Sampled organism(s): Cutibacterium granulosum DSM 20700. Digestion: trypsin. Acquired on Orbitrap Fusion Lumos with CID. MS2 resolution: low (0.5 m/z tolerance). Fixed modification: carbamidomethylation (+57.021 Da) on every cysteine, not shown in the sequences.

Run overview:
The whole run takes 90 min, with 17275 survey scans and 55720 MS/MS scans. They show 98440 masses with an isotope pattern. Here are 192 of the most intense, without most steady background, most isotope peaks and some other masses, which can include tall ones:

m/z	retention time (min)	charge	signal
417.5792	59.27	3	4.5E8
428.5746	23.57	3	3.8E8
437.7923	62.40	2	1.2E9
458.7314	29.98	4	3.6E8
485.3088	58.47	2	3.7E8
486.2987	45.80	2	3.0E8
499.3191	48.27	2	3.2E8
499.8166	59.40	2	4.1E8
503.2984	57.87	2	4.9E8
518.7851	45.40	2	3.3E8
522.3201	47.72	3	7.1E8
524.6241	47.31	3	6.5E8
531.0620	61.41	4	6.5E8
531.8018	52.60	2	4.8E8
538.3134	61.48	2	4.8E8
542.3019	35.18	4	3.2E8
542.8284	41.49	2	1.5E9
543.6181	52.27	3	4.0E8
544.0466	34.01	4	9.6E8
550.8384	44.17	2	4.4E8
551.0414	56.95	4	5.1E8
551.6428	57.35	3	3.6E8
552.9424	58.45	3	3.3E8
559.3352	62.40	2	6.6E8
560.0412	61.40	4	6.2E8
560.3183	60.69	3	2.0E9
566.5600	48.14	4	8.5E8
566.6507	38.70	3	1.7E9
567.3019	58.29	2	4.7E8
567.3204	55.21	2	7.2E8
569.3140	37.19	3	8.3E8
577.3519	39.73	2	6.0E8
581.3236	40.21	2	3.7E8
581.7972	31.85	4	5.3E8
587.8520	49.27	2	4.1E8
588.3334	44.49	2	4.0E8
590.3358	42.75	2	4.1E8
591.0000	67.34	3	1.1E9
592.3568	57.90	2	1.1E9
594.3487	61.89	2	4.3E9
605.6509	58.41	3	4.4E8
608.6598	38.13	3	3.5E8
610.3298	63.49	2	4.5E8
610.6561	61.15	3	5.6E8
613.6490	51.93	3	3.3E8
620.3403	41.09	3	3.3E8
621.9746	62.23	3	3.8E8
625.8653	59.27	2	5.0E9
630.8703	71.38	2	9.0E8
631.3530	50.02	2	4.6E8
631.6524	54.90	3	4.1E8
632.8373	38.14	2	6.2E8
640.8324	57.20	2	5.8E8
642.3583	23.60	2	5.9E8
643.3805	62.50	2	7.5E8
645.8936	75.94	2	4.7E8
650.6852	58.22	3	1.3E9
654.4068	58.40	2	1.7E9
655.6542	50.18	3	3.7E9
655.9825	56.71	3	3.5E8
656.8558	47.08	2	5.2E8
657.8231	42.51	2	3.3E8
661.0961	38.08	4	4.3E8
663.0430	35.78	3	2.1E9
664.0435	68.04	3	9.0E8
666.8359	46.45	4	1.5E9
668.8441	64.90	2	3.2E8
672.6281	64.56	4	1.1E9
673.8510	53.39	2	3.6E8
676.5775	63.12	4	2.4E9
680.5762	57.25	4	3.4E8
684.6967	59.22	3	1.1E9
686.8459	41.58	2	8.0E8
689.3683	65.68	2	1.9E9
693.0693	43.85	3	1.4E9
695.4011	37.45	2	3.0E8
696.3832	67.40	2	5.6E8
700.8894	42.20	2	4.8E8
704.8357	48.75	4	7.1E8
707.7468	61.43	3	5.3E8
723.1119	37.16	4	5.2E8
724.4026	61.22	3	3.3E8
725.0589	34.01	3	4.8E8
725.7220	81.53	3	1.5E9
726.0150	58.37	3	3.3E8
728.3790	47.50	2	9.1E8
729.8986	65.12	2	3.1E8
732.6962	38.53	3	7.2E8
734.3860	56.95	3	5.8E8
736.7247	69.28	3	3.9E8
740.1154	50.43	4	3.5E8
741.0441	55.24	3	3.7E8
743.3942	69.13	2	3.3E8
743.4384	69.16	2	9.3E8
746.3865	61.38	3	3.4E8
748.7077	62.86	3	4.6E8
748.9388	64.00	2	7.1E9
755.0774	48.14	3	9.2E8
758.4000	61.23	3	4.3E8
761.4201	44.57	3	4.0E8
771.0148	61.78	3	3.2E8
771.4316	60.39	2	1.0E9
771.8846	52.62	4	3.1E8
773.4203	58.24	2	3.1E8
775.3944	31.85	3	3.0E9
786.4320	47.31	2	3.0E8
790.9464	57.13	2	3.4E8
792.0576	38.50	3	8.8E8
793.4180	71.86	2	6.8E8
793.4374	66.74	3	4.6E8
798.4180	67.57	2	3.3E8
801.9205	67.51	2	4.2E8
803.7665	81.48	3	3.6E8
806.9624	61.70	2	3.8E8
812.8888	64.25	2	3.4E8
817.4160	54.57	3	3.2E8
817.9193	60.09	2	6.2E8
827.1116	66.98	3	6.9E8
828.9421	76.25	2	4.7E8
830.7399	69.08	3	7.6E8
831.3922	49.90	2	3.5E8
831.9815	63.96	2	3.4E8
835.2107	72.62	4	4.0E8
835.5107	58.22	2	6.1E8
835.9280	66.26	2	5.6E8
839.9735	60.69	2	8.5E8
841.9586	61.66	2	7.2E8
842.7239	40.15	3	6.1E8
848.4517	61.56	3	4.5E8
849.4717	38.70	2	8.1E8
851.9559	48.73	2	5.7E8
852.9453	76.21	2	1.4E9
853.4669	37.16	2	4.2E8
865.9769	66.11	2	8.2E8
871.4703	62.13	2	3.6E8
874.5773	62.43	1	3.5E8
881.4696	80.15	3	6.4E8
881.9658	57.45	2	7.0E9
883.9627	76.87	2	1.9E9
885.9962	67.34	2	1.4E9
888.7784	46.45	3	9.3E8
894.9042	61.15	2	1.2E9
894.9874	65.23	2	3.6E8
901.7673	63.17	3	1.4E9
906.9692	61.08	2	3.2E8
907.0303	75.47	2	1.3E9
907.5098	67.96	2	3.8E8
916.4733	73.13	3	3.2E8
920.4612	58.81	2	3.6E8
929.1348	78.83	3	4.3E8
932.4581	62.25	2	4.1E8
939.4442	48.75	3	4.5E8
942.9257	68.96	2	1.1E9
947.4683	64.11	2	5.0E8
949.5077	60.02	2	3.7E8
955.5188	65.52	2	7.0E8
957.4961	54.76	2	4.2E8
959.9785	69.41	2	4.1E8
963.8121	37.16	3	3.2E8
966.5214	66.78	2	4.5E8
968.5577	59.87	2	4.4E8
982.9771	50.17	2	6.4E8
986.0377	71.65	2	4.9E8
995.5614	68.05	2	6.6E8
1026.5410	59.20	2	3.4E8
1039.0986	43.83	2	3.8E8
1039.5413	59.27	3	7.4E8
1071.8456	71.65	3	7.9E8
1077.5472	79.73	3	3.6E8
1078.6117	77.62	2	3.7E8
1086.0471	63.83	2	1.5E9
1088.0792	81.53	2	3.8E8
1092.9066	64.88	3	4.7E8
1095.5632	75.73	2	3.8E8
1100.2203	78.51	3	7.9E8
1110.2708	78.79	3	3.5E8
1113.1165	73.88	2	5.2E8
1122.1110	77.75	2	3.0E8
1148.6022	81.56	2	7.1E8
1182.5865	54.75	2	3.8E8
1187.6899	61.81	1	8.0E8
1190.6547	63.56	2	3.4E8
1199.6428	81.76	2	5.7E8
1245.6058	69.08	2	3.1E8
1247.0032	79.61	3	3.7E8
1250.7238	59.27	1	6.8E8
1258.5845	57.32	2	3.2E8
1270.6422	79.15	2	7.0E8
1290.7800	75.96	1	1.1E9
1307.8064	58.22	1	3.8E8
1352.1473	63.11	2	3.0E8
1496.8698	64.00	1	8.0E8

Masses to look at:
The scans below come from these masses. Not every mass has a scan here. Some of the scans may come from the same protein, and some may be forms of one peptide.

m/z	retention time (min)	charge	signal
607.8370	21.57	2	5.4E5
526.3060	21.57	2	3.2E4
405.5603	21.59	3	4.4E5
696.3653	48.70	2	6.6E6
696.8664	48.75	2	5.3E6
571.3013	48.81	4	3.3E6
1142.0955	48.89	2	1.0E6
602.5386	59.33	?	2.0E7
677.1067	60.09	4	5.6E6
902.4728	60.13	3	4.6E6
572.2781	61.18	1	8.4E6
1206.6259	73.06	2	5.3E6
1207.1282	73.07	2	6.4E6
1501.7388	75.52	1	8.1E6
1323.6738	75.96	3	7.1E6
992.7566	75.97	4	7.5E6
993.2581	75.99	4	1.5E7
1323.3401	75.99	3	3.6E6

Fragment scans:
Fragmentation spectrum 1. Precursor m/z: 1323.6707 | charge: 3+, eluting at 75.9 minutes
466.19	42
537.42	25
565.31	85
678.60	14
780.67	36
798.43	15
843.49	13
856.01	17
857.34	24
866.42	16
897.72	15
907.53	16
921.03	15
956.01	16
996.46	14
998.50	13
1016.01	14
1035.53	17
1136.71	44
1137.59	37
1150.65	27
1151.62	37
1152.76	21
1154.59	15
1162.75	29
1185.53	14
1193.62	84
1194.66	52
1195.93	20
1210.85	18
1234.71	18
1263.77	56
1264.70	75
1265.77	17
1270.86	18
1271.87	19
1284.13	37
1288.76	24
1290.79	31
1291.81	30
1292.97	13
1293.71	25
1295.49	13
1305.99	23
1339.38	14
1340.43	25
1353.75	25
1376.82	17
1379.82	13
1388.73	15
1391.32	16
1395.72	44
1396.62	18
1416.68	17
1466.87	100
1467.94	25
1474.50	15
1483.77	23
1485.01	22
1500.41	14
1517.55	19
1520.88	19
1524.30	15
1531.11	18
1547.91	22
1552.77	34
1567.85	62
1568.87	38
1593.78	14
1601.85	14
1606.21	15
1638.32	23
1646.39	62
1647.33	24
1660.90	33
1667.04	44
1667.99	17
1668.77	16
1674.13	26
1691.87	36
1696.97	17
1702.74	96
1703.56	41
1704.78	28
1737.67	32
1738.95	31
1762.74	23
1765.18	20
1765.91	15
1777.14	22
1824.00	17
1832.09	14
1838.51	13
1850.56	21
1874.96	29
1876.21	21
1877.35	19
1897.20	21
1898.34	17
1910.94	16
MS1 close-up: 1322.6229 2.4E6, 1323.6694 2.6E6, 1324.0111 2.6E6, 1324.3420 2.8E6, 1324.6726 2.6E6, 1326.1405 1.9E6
Peptide call: SALGHVITQQDIGQVISSTASHAVTAMAGPSGLVFETMR via the M+1 peak - likely, 65% / SALGHVITQQDIGQ(+0.98)VISSTASHAVTAMAGPSGLVFETMR - unlikely, 35%
A deamidated peptide is hard to tell from a heavier isotope of the unmodified one.
What each peak is (best match):
- b5, 466.19
- b6, 565.31
- b7 or y20^3+, 678.60
- b9, 907.53
- b10, 1035.53
- y10, 1136.71
- y10 M+1, 1137.59
- b11, 1150.65
- b23^2+, 1151.62
- y23^2+, 1154.59
- y11, 1193.62
- y11 M+1, 1194.66
- b12, 1263.77
- y12, 1264.70
- y12 M+1, 1265.77
- y37^3+, 1270.86
- y13, 1395.72
- y13 M+1, 1396.62
- b29^2+, 1416.68
- y14, 1466.87
- y14 M+1, 1467.94
- b15, 1547.91
- y15, 1567.85
- y15 M+1, 1568.87
- b33^2+, 1593.78
- b16, 1660.90
- y16, 1667.04
- y16 M+1, 1667.99
- y33^2+, 1702.74
- y17, 1737.67
- b37^2+, 1832.09
- y18, 1874.96

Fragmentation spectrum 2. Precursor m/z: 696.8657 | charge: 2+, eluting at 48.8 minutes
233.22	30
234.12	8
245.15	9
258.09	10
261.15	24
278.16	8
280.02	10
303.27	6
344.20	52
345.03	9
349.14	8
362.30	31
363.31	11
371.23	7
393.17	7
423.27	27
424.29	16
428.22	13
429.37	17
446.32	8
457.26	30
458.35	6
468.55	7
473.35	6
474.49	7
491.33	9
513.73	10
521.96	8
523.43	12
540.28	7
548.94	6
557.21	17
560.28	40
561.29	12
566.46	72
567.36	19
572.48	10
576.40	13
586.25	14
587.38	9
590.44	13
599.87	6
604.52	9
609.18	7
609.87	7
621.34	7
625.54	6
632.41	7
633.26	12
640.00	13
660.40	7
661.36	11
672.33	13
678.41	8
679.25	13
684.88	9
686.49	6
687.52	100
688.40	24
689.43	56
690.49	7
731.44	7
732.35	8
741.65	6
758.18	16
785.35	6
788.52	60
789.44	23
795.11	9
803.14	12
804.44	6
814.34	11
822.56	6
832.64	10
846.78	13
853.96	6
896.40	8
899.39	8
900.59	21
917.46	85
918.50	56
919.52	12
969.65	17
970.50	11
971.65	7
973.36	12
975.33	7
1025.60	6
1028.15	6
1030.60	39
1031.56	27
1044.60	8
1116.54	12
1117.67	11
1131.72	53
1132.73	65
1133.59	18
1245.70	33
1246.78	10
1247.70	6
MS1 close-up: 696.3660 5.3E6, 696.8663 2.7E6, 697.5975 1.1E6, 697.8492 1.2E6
Peptide call: LFTIEVEHFEK via the M+1 peak - confident, 99%
What each peak is:
- a2, 233.22
- b2, 261.15
- b3-H2O, 344.20
- b3, 362.30
- b3 M+1, 363.31
- y3, 423.27
- b4-H2O, 457.26
- y4, 560.28
- y4 M+1, 561.29
- y9^2+, 566.46
- a5, 576.40
- b5, 604.52
- y10^2+, 640.00
- y5-NH3, 672.33
- b6-NH3, 686.49
- precursor-H2O^2+, 687.52
- y5, 689.43
- y5 M+1, 690.49
- y6, 788.52
- y6 M+1, 789.44
- b7, 832.64
- y7, 917.46
- y7 M+1, 918.50
- b8, 969.65
- b8 M+1, 970.50
- y8, 1030.60
- y8 M+1, 1031.56
- b9, 1116.54
- y9, 1131.72
- b10, 1245.70
- b10 M+1, 1246.78

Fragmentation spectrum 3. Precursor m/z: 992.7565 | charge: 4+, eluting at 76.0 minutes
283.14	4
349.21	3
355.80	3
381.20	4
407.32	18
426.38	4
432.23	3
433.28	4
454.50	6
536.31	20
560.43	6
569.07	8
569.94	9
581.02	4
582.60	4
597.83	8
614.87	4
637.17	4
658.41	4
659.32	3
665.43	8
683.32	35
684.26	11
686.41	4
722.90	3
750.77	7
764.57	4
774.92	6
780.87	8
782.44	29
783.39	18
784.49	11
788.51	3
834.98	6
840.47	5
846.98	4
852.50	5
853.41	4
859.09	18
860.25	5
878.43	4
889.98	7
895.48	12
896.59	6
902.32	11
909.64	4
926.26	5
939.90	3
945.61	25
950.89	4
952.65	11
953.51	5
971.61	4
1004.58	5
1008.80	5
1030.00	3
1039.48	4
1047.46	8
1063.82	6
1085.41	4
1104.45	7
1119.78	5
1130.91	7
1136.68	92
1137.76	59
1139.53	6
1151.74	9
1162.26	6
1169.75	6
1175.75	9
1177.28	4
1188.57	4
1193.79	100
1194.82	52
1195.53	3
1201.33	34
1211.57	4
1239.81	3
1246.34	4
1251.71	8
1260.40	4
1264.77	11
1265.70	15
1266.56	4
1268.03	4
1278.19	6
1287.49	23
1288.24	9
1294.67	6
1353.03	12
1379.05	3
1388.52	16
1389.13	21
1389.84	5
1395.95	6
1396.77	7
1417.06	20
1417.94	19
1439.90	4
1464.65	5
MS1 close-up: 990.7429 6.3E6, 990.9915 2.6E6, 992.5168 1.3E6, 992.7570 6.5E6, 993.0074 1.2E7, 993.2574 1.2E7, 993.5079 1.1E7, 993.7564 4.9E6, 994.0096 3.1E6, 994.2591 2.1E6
Peptide call: SALGHVITQQDIGQVISSTASHAVTAMAGPSGLVFETMR - confident, 99%
What each peak is:
- y3, 407.32
- y4, 536.31
- y5-H2O, 665.43
- y5, 683.32
- y5 M+1, 684.26
- y6, 782.44
- y6 M+1, 783.39
- y7, 895.48
- y7 M+1, 896.59
- b27^3+, 902.32
- y8, 952.65
- y8 M+1, 953.51
- y10, 1136.68
- y10 M+1, 1137.76
- b23^2+, 1151.74
- y11-H2O, 1175.75
- y11, 1193.79
- y11 M+1, 1194.82
- b24^2+, 1201.33
- b25^2+ or y25-H2O^2+, 1251.71
- y12, 1264.77
- b38^3+, 1265.70
- b26^2+, 1287.49
- b27^2+ or y27^2+, 1353.03
- b28^2+, 1388.52
- b29^2+, 1417.06

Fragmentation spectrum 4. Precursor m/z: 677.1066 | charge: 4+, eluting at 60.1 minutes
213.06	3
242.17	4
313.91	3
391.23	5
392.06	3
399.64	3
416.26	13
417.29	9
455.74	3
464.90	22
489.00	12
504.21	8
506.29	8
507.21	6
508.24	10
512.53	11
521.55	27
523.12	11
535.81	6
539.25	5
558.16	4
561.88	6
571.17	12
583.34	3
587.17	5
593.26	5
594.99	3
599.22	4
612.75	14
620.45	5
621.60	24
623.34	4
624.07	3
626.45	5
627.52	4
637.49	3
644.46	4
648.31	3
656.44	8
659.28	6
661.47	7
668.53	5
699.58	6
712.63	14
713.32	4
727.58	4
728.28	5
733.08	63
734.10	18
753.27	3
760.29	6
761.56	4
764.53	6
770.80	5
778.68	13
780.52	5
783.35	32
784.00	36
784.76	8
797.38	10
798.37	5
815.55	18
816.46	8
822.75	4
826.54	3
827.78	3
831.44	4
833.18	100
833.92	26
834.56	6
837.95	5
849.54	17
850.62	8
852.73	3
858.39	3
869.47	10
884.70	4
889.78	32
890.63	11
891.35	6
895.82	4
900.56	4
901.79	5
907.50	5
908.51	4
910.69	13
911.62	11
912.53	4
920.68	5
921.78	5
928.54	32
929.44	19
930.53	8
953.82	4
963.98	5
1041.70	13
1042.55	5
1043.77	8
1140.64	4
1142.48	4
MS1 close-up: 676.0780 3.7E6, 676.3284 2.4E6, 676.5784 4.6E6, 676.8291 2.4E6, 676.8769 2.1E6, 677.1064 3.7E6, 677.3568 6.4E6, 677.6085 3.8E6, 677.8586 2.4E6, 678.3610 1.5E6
Peptide call: VTNTPTSGGILVTPILAGWDEDRHR - confident, 99%
What each peak is:
- b4, 416.26
- b10^2+, 464.90
- b11^2+, 521.55
- b12^2+, 571.17
- y4, 583.34
- b13-H2O^2+, 612.75
- b13^2+, 621.60
- y5, 712.63
- y12^2+, 733.08
- b16^2+ or y13^2+, 783.35
- b9-H2O, 797.38
- b9-H2O M+1, 798.37
- b9, 815.55
- b9 M+1, 816.46
- y14^2+, 833.18
- y15^2+, 889.78
- b10-H2O, 910.69
- b10, 928.54
- b10 M+1, 929.44
- b11, 1041.70
- b11 M+1, 1042.55
- b12, 1140.64

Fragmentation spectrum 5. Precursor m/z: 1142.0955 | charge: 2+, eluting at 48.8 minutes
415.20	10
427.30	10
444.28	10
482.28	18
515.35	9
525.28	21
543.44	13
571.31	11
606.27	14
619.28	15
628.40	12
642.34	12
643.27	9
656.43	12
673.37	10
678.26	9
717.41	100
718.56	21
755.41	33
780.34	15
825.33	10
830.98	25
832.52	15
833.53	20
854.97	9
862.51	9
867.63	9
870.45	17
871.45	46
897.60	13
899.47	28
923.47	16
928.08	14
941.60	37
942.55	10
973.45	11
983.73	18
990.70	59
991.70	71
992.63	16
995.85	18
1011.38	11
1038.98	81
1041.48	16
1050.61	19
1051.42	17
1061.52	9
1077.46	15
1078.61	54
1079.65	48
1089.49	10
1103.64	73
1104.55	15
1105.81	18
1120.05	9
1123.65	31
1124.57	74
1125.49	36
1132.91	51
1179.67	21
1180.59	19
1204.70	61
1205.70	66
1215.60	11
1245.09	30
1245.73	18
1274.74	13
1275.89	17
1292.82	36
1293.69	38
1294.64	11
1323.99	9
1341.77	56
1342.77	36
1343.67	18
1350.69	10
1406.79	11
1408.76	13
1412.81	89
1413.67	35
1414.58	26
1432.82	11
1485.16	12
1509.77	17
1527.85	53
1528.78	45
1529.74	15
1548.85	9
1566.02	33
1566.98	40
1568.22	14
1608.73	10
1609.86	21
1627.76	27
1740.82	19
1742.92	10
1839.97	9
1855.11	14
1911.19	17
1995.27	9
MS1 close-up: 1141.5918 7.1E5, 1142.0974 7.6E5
Peptide call: WLKDLVDAHTIGTDTTAATPR via the M+1 peak - confident, 99%
What each peak is:
- y4-NH3, 427.30
- y4, 444.28
- y5, 515.35
- b4-H2O, 525.28
- b4, 543.44
- a5, 628.40
- b5, 656.43
- y7, 717.41
- y7 M+1, 718.56
- b6, 755.41
- y8, 832.52
- b7 or y17^2+, 870.45
- y18^2+, 928.08
- b8, 941.60
- b8 M+1, 942.55
- y10, 990.70
- a9, 1050.61
- b9, 1078.61
- y11, 1103.64
- y11 M+1, 1104.55
- precursor-H2O^2+, 1132.91
- b10, 1179.67
- b10 M+1, 1180.59
- y12, 1204.70
- b11-H2O, 1274.74
- b11, 1292.82
- y13, 1341.77
- y13 M+1, 1342.77
- y14, 1412.81
- y14 M+1, 1413.67
- b13-H2O, 1432.82
- y15-H2O, 1509.77
- y15, 1527.85
- y15 M+1, 1528.78
- b14-NH3, 1548.85
- b14, 1566.02
- b14 M+1, 1566.98
- y16-NH3, 1609.86
- y18, 1855.11

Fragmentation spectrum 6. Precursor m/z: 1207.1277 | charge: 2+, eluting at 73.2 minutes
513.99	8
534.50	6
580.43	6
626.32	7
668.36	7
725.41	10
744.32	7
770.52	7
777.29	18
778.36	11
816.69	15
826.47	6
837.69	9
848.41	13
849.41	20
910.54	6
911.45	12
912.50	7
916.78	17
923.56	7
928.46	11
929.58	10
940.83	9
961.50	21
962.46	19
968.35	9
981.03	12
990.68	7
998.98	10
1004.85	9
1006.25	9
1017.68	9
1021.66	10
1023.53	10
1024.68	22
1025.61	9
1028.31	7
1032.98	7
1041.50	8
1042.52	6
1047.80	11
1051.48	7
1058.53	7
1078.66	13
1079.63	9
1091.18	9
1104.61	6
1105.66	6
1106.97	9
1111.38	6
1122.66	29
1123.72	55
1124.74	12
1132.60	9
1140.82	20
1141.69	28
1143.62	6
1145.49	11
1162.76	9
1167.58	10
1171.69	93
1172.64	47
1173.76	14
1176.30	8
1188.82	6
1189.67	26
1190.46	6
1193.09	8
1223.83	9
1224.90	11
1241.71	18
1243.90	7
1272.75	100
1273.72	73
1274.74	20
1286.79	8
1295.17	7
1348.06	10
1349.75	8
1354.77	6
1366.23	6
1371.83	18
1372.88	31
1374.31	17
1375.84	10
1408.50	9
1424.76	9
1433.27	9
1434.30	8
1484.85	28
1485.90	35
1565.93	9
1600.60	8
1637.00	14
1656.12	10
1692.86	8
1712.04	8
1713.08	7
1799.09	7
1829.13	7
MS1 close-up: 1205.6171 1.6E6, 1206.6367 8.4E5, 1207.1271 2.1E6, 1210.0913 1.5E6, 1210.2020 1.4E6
Peptide call: VTNTPTSGGILVTPILAGWDEDR via the M+1 peak - confident, 98%
What each peak is:
- y6, 777.29
- y6 M+1, 778.36
- y7, 848.41
- b10-H2O, 910.54
- b10-NH3, 911.45
- b10-NH3 M+1, 912.50
- b10, 928.46
- y8, 961.50
- b11-H2O, 1023.53
- b11-NH3, 1024.68
- b11-NH3 M+1, 1025.61
- b11, 1041.50
- b11 M+1, 1042.52
- b12-H2O, 1122.66
- b12-NH3, 1123.72
- b12-NH3 M+1, 1124.74
- b12, 1140.82
- y10, 1171.69
- y10 M+1, 1172.64
- b13-H2O, 1223.83
- b13, 1241.71
- y11, 1272.75
- y11 M+1, 1273.72
- y12-NH3, 1354.77
- y12, 1371.83
- y13, 1484.85
- y15-H2O, 1637.00
- y16, 1712.04
- y16 M+1, 1713.08
- y17, 1799.09

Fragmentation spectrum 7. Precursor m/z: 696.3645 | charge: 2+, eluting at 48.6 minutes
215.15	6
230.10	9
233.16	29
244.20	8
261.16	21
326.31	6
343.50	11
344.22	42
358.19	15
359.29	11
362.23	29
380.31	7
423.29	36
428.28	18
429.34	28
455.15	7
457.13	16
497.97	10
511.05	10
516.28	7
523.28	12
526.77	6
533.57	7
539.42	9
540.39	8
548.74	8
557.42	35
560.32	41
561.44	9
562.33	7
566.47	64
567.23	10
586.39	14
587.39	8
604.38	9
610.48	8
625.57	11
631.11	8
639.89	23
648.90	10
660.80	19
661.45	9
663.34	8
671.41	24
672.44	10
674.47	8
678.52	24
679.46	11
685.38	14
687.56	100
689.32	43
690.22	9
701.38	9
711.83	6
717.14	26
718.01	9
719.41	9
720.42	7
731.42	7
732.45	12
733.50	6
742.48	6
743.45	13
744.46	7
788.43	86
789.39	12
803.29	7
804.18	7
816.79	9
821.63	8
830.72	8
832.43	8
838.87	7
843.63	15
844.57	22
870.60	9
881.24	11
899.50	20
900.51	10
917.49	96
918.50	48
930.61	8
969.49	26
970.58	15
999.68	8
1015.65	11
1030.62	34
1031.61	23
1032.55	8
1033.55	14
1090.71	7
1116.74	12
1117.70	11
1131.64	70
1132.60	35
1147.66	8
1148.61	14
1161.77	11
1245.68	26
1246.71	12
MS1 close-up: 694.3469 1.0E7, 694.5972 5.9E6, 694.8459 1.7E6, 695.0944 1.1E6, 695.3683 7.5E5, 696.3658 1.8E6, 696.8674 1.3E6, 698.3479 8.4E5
Peptide call: LFTIEVEHFEK - confident, 99%
What each peak is:
- a2, 233.16
- b2, 261.16
- b3-H2O, 344.22
- b3, 362.23
- y3, 423.29
- y9-H2O^2+, 557.42
- y4, 560.32
- y4 M+1, 561.44
- y9^2+, 566.47
- b5-H2O, 586.39
- b5, 604.38
- y10^2+, 639.89
- b6-H2O, 685.38
- precursor-H2O^2+, 687.56
- y5, 689.32
- y5 M+1, 690.22
- y6, 788.43
- y6 M+1, 789.39
- b7, 832.43
- y7-H2O, 899.50
- y7-H2O M+1, 900.51
- y7, 917.49
- y7 M+1, 918.50
- b8, 969.49
- b8 M+1, 970.58
- y8, 1030.62
- y8 M+1, 1031.61
- b9, 1116.74
- b9 M+1, 1117.70
- y9, 1131.64
- y9 M+1, 1132.60
- b10, 1245.68
- b10 M+1, 1246.71

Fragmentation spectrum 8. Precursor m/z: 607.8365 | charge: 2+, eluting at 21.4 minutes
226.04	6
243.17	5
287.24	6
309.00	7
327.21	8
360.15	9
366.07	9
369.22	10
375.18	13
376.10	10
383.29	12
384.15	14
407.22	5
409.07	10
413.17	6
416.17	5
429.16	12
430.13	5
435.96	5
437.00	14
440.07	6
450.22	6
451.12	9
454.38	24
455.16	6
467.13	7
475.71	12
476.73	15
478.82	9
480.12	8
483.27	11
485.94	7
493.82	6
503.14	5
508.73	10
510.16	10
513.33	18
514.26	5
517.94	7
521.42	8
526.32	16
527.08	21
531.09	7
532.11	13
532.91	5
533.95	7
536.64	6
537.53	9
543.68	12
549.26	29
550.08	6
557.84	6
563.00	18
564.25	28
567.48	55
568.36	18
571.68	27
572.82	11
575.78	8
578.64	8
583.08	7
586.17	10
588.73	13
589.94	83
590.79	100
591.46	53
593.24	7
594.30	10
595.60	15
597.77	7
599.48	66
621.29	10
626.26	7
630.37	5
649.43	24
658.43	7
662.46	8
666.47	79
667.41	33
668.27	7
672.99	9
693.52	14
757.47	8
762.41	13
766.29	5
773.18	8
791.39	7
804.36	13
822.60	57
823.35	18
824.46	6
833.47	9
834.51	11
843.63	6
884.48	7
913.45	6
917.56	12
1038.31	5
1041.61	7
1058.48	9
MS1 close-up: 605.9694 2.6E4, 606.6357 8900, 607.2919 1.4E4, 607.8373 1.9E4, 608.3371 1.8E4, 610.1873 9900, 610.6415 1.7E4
Peptide call: YTQGVVIAAHR - confident, 99%
What each peak is:
- b3-H2O, 375.18
- y3, 383.29
- b4, 450.22
- y4, 454.38
- b5, 549.26
- b5 M+1, 550.08
- y5, 567.48
- y5 M+1, 568.36
- b6-H2O, 630.37
- y6-NH3, 649.43
- y6, 666.47
- y6 M+1, 667.41
- y8, 822.60

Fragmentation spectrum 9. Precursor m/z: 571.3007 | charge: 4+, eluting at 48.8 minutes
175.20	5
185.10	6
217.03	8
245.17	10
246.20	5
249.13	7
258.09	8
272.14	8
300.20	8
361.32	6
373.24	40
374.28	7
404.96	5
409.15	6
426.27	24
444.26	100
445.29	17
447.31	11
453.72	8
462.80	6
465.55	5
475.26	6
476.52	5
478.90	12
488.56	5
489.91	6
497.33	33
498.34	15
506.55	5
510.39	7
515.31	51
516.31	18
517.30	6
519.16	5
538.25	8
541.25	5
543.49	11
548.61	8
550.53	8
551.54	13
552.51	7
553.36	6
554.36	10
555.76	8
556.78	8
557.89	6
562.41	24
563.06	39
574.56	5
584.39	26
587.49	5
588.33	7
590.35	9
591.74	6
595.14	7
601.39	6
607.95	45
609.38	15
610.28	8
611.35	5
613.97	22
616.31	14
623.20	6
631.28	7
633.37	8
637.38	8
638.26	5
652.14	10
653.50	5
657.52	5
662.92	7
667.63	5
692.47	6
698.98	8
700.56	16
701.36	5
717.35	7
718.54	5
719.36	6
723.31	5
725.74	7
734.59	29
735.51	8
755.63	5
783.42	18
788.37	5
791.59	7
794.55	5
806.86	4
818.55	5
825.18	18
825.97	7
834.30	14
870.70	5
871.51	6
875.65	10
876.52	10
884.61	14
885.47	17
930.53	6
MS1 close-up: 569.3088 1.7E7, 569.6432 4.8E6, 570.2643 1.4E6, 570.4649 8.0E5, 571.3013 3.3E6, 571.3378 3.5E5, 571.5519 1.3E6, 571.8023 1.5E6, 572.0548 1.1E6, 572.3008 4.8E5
Peptide call: WLKDLVDAHTIGTDTTAATPR - confident, 99%
What each peak is:
- y1, 175.20
- y2, 272.14
- b2, 300.20
- y3, 373.24
- y3 M+1, 374.28
- y4-H2O, 426.27
- y4, 444.26
- y4 M+1, 445.29
- y5-H2O, 497.33
- y5, 515.31
- y5 M+1, 516.31
- b10^2+, 590.35
- y6, 616.31
- b14^2+, 783.42
- b15-H2O^2+, 825.18
- b16-H2O^2+, 875.65
- b16^2+, 884.61

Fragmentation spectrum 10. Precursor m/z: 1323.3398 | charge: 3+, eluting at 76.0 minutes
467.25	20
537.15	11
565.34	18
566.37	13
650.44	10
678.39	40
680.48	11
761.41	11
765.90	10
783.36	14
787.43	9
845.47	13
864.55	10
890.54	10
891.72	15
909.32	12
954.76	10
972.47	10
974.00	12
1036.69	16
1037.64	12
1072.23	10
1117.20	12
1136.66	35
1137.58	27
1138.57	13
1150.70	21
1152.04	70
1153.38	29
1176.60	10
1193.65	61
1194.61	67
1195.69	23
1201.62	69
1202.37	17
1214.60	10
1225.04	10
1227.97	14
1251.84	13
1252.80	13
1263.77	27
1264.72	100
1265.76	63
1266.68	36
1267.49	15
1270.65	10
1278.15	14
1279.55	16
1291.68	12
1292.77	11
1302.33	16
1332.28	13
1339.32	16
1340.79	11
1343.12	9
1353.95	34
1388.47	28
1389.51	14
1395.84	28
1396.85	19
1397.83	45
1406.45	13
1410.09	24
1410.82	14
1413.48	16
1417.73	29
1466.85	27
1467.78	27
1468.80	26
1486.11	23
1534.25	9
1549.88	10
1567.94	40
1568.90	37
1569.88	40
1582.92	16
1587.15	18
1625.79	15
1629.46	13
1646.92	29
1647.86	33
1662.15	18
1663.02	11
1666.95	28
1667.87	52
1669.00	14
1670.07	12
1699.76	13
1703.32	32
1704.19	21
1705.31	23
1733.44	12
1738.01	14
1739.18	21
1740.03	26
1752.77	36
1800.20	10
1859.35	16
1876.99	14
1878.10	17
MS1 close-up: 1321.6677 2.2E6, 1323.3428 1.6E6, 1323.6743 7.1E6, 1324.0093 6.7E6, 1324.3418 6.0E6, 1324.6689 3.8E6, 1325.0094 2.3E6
Same neutral mass as scan 3, at another charge and at about the same time. Recurring here: that scan's b23^2+, b24^2+, b28^2+, y10, y11 and y12.
Peptide call: SALGHVITQQDIGQVISSTASHAVTAMAGPSGLVFETMR - probable, 90%
What each peak is:
- b6, 565.34
- b7, 678.39
- b9-NH3, 890.54
- y10, 1136.66
- y10 M+1, 1137.58
- b11, 1150.70
- b23^2+, 1152.04
- y11, 1193.65
- b24^2+, 1201.62
- b25^2+ or y25-H2O^2+, 1251.84
- b12, 1263.77
- y12, 1264.72
- y12 M+1, 1265.76
- b28^2+, 1388.47
- y13, 1395.84
- y13 M+1, 1396.85
- y28^2+, 1410.09
- y14, 1466.85
- y14 M+1, 1467.78
- y15-H2O, 1549.88
- y15, 1567.94
- y15 M+1, 1568.90
- y16, 1666.95
- y17, 1738.01

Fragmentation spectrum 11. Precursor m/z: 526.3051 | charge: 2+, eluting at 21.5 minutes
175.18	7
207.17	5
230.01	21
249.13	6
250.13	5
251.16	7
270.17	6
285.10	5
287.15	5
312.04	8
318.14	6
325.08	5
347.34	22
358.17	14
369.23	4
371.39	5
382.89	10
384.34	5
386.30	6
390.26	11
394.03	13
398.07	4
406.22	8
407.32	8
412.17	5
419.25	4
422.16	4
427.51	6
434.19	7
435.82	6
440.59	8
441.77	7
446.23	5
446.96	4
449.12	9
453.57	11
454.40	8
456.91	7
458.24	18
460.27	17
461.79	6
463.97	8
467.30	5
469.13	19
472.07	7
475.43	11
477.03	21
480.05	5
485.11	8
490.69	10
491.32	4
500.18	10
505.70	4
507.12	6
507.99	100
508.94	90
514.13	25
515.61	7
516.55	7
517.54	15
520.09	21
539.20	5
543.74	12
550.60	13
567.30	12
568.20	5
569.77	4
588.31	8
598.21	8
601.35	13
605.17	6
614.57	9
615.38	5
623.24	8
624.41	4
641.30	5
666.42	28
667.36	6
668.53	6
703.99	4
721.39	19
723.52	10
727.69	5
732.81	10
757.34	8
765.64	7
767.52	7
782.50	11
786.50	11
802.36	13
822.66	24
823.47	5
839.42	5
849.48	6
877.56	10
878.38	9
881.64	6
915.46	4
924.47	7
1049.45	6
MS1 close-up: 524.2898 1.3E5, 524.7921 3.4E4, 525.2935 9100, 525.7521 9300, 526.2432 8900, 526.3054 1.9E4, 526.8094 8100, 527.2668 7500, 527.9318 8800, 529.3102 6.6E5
Against scan 8, this peptide measures about 163.06 Da lighter. The two peak together, so the shorter may have broken off the longer in the ion source. Recurring here: that scan's y5, y6 and y8. Moved by the same mass: that scan's b4 to 287.15 (b3 here), b5 to 386.30 (b4 here).
Peptide call: TQGVVIAAHR - confident, 99%
What each peak is:
- y1, 175.18
- b2, 230.01
- b3-NH3, 270.17
- b3, 287.15
- y2, 312.04
- a4, 358.17
- b4-NH3, 369.23
- b4, 386.30
- b5-H2O, 467.30
- b5, 485.11
- precursor-H2O^2+, 517.54
- y5, 567.30
- y5 M+1, 568.20
- b6, 598.21
- y6, 666.42
- y6 M+1, 667.36
- b8-NH3, 723.52
- y8, 822.66
- y8 M+1, 823.47
- b9, 877.56

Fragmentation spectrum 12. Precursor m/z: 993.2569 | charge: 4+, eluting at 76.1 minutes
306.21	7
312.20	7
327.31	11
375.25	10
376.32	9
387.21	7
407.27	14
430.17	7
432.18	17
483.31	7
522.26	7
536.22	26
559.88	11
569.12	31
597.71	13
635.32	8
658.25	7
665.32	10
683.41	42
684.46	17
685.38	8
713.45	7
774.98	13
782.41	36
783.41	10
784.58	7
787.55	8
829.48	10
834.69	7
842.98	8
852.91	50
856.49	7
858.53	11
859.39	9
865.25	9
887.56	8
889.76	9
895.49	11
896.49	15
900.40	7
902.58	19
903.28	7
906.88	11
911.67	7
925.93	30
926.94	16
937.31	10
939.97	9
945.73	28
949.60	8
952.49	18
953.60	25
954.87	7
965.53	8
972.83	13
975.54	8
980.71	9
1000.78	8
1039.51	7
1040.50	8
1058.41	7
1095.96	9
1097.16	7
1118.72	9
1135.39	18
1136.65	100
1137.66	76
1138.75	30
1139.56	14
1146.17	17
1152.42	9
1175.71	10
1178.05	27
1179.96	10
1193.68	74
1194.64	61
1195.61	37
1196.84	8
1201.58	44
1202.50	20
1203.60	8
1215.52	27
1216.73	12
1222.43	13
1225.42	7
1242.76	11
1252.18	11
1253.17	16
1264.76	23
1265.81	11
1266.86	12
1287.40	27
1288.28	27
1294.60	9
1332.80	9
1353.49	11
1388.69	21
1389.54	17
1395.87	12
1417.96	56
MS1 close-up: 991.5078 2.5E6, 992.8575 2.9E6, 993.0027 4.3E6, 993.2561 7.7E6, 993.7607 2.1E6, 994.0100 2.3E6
Peptide call: SALGHVITQQDIGQ(+0.98)VISSTASHAVTAMAGPSGLVFETMR via the M+1 peak - possible, 40% / SALGHVITQQ(+0.98)DIGQVISSTASHAVTAMAGPSGLVFETMR via the M+1 peak - unlikely, 25% / SALGHVITQ(+0.98)QDIGQVISSTASHAVTAMAGPSGLVFETMR via the M+1 peak - unlikely, 25%
What each peak is (best match):
- y2, 306.21
- y3, 407.27
- y4, 536.22
- y10^2+, 569.12
- y5, 683.41
- y5 M+1, 684.46
- b15^2+, 774.98
- y6, 782.41
- y6 M+1, 783.41
- y7, 895.49
- y8, 952.49
- y9, 1039.51
- y10, 1136.65
- y10 M+1, 1137.66
- b23^2+, 1152.42
- y11, 1193.68
- y11 M+1, 1194.64
- b24^2+, 1201.58
- y12, 1264.76
- y12 M+1, 1265.81
- b27^2+, 1353.49
- b28^2+, 1388.69
- y13, 1395.87

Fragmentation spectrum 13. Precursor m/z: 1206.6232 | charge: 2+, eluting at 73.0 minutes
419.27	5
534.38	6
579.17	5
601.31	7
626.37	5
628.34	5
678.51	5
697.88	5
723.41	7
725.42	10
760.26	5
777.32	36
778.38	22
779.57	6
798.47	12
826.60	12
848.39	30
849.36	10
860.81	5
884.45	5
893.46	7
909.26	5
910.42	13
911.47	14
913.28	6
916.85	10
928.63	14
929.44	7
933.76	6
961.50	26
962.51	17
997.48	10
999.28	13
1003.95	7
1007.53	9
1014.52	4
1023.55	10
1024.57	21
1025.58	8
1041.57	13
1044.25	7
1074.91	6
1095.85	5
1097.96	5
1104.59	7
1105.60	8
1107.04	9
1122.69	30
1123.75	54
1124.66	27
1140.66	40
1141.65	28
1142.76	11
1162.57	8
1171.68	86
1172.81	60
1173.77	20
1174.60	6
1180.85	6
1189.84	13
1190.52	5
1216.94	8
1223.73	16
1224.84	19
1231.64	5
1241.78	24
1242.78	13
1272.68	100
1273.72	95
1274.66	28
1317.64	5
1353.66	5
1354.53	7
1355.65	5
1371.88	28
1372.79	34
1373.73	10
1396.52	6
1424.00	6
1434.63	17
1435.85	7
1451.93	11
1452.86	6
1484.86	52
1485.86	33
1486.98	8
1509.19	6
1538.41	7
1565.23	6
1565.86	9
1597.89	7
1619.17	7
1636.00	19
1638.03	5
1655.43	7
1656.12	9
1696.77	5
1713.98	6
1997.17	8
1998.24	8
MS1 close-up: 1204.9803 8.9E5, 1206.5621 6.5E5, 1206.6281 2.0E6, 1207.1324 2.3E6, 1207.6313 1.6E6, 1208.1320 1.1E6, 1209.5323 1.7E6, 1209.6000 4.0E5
Relative to scan 4, the neutral mass is about 293.17 Da lighter. Shared peaks include scan 4's b10, b11 and b12. Shifted by that mass: that scan's y5 to 419.27 (y3 here).
Peptide call: VTNTPTSGGILVTPILAGWDEDR - confident, 99%
What each peak is:
- y3, 419.27
- y4, 534.38
- y6-NH3, 760.26
- y6, 777.32
- y6 M+1, 778.38
- b9-NH3, 798.47
- y7, 848.39
- y7 M+1, 849.36
- b10-H2O, 910.42
- b10-NH3, 911.47
- b10, 928.63
- b10 M+1, 929.44
- y8, 961.50
- y8 M+1, 962.51
- y19^2+, 999.28
- b11-H2O, 1023.55
- b11-NH3, 1024.57
- b11-NH3 M+1, 1025.58
- b11, 1041.57
- b12-H2O, 1122.69
- b12-NH3, 1123.75
- b12-NH3 M+1, 1124.66
- b12, 1140.66
- b12 M+1, 1141.65
- y10, 1171.68
- y10 M+1, 1172.81
- b13-H2O, 1223.73
- b13, 1241.78
- b13 M+1, 1242.78
- y11, 1272.68
- y11 M+1, 1273.72
- y12-H2O, 1353.66
- y12, 1371.88
- b15, 1451.93
- b15 M+1, 1452.86
- y13, 1484.86
- y13 M+1, 1485.86
- y14, 1597.89
- b17, 1636.00
- y19, 1997.17
- y19 M+1, 1998.24

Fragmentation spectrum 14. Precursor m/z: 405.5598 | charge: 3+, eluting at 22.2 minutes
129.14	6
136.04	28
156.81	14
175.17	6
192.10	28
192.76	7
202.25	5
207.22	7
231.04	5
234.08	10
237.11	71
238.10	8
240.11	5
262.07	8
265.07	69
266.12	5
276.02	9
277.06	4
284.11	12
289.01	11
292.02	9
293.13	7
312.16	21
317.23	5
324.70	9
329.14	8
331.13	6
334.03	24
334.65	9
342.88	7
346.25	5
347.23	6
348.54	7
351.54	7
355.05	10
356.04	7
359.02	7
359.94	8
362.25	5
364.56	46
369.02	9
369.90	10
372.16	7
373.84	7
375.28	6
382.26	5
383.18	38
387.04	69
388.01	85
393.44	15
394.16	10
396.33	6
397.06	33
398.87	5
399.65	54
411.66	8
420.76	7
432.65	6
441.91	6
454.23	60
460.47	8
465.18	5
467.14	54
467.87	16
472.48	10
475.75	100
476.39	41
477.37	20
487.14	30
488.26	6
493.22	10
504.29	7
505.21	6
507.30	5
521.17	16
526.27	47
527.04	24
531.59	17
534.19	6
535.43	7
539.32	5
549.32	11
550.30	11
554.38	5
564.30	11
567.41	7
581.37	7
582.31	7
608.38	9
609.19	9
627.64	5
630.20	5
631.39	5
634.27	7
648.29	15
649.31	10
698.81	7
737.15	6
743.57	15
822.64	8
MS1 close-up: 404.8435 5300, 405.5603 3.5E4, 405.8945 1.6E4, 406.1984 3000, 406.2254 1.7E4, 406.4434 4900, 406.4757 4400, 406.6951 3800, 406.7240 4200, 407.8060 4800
The same neutral mass as scan 8, at another charge. Shared peaks include scan 8's b5, y3, y4 and y5.
Peptide call: YTQGVVIAAHR - confident, 99%
What each peak is:
- Imm-Y, 136.04
- y2^2+, 156.81
- y1, 175.17
- y3^2+, 192.10
- a2, 237.11
- b2, 265.07
- y5^2+, 284.11
- y2, 312.16
- b6^2+, 324.70
- y6^2+, 334.03
- y3, 383.18
- precursor-H2O^3+, 399.65
- y4, 454.23
- y9^2+, 475.75
- y10^2+, 526.27
- b5, 549.32
- y5, 567.41
- b6, 648.29

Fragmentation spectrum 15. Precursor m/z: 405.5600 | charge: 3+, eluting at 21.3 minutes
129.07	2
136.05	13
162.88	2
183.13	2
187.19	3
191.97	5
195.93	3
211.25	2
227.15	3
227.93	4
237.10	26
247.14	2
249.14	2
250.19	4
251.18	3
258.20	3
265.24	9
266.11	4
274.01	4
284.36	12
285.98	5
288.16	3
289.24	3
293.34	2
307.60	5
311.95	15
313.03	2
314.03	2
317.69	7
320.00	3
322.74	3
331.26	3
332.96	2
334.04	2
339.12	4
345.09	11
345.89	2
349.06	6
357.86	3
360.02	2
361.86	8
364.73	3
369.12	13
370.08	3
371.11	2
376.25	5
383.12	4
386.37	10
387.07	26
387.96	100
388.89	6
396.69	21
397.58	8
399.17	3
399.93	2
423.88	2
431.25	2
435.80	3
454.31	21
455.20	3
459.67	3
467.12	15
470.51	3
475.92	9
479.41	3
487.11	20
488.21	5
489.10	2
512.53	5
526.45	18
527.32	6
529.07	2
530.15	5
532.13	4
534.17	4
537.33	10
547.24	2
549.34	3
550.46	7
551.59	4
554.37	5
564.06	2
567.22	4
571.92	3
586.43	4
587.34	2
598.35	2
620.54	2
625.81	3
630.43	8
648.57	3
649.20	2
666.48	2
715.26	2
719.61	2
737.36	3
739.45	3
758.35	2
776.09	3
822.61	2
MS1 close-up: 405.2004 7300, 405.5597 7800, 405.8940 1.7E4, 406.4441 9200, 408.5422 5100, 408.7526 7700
The same neutral mass as scan 8, at another charge and at about the same time. Shared peaks include that scan's b5, y4, y6 and y8.
Peptide call: YTQGVVIAAHR - confident, 99%
What each peak is:
- Imm-Y, 136.05
- a2, 237.10
- b2, 265.24
- y5^2+, 284.36
- y4, 454.31
- y4 M+1, 455.20
- y9^2+, 475.92
- y10^2+, 526.45
- b5, 549.34
- b6-H2O, 630.43
- y6, 666.48
- y8, 822.61

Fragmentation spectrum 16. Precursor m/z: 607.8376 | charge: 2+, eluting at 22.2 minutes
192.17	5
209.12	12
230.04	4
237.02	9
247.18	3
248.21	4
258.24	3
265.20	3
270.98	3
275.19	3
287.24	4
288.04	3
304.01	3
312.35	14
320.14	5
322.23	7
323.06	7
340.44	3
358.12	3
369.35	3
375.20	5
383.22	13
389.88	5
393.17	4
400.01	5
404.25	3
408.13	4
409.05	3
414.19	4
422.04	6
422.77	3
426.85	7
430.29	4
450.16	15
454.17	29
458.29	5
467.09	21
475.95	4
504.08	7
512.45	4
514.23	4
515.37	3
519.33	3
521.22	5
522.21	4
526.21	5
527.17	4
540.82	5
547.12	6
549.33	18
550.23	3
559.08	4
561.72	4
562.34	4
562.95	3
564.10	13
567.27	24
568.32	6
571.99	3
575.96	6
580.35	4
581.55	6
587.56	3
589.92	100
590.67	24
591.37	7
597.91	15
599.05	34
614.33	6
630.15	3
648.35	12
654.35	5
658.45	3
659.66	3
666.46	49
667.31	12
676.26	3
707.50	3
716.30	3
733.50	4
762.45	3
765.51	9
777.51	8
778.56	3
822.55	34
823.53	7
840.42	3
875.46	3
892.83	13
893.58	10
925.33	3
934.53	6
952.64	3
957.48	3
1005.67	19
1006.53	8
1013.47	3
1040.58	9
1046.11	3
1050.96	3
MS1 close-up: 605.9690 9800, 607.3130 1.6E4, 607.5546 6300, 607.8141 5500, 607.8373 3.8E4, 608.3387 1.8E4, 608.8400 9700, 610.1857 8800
The same precursor as scan 8. Recurring here: scan 8's b4, b5, y3, y4, y5, y6 and y8.
Peptide call: YTQGVVIAAHR - confident, 99%
What each peak is:
- a2, 237.02
- b2-H2O, 247.18
- b2, 265.20
- y2, 312.35
- b3-H2O, 375.20
- y3, 383.22
- b3, 393.17
- b4, 450.16
- y4, 454.17
- b5, 549.33
- y5, 567.27
- y5 M+1, 568.32
- precursor-H2O^2+, 599.05
- b6, 648.35
- y6, 666.46
- y6 M+1, 667.31
- y7, 765.51
- y8, 822.55
- y8 M+1, 823.53
- b10, 1040.58

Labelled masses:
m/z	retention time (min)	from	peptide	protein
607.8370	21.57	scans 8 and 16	YTQGVVIAAHR	20S proteasome beta-type subunit (U1FEU6)
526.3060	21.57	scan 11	TQGVVIAAHR	20S proteasome beta-type subunit (U1FEU6)
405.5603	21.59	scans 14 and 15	YTQGVVIAAHR	20S proteasome beta-type subunit (U1FEU6)
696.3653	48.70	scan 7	LFTIEVEHFEK	20S proteasome beta-type subunit (U1FEU6)
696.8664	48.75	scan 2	LFTIEVEHFEK via the M+1 peak	20S proteasome beta-type subunit (U1FEU6)
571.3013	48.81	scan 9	WLKDLVDAHTIGTDTTAATPR	20S proteasome beta-type subunit (U1FEU6)
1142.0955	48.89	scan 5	WLKDLVDAHTIGTDTTAATPR via the M+1 peak	20S proteasome beta-type subunit (U1FEU6)
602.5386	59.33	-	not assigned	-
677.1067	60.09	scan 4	VTNTPTSGGILVTPILAGWDEDRHR	20S proteasome beta-type subunit (U1FEU6)
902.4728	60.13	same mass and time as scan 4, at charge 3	VTNTPTSGGILVTPILAGWDEDRHR	20S proteasome beta-type subunit (U1FEU6)
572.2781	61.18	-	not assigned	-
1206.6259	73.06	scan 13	VTNTPTSGGILVTPILAGWDEDR	20S proteasome beta-type subunit (U1FEU6)
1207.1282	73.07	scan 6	VTNTPTSGGILVTPILAGWDEDR via the M+1 peak	20S proteasome beta-type subunit (U1FEU6)
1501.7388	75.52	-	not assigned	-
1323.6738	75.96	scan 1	SALGHVITQQDIGQVISSTASHAVTAMAGPSGLVFETMR via the M+1 peak (uncertain)	20S proteasome beta-type subunit (U1FEU6)
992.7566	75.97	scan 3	SALGHVITQQDIGQVISSTASHAVTAMAGPSGLVFETMR	20S proteasome beta-type subunit (U1FEU6)
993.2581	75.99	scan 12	SALGHVITQQDIGQ(+0.98)VISSTASHAVTAMAGPSGLVFETMR via the M+1 peak (uncertain)	20S proteasome beta-type subunit (U1FEU6)
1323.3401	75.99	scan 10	SALGHVITQQDIGQVISSTASHAVTAMAGPSGLVFETMR	20S proteasome beta-type subunit (U1FEU6)

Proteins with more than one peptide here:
- Scans 1, 2, 3, 4, 5, 6, 7, 8, 9, 10, 11, 12, 13, 14, 15 and 16: 7 peptides of 20S proteasome beta-type subunit (H641_01463, U1FEU6). These scans cover residues 57-67, 69-118, 139-163 and 255-275 of its 369 residues.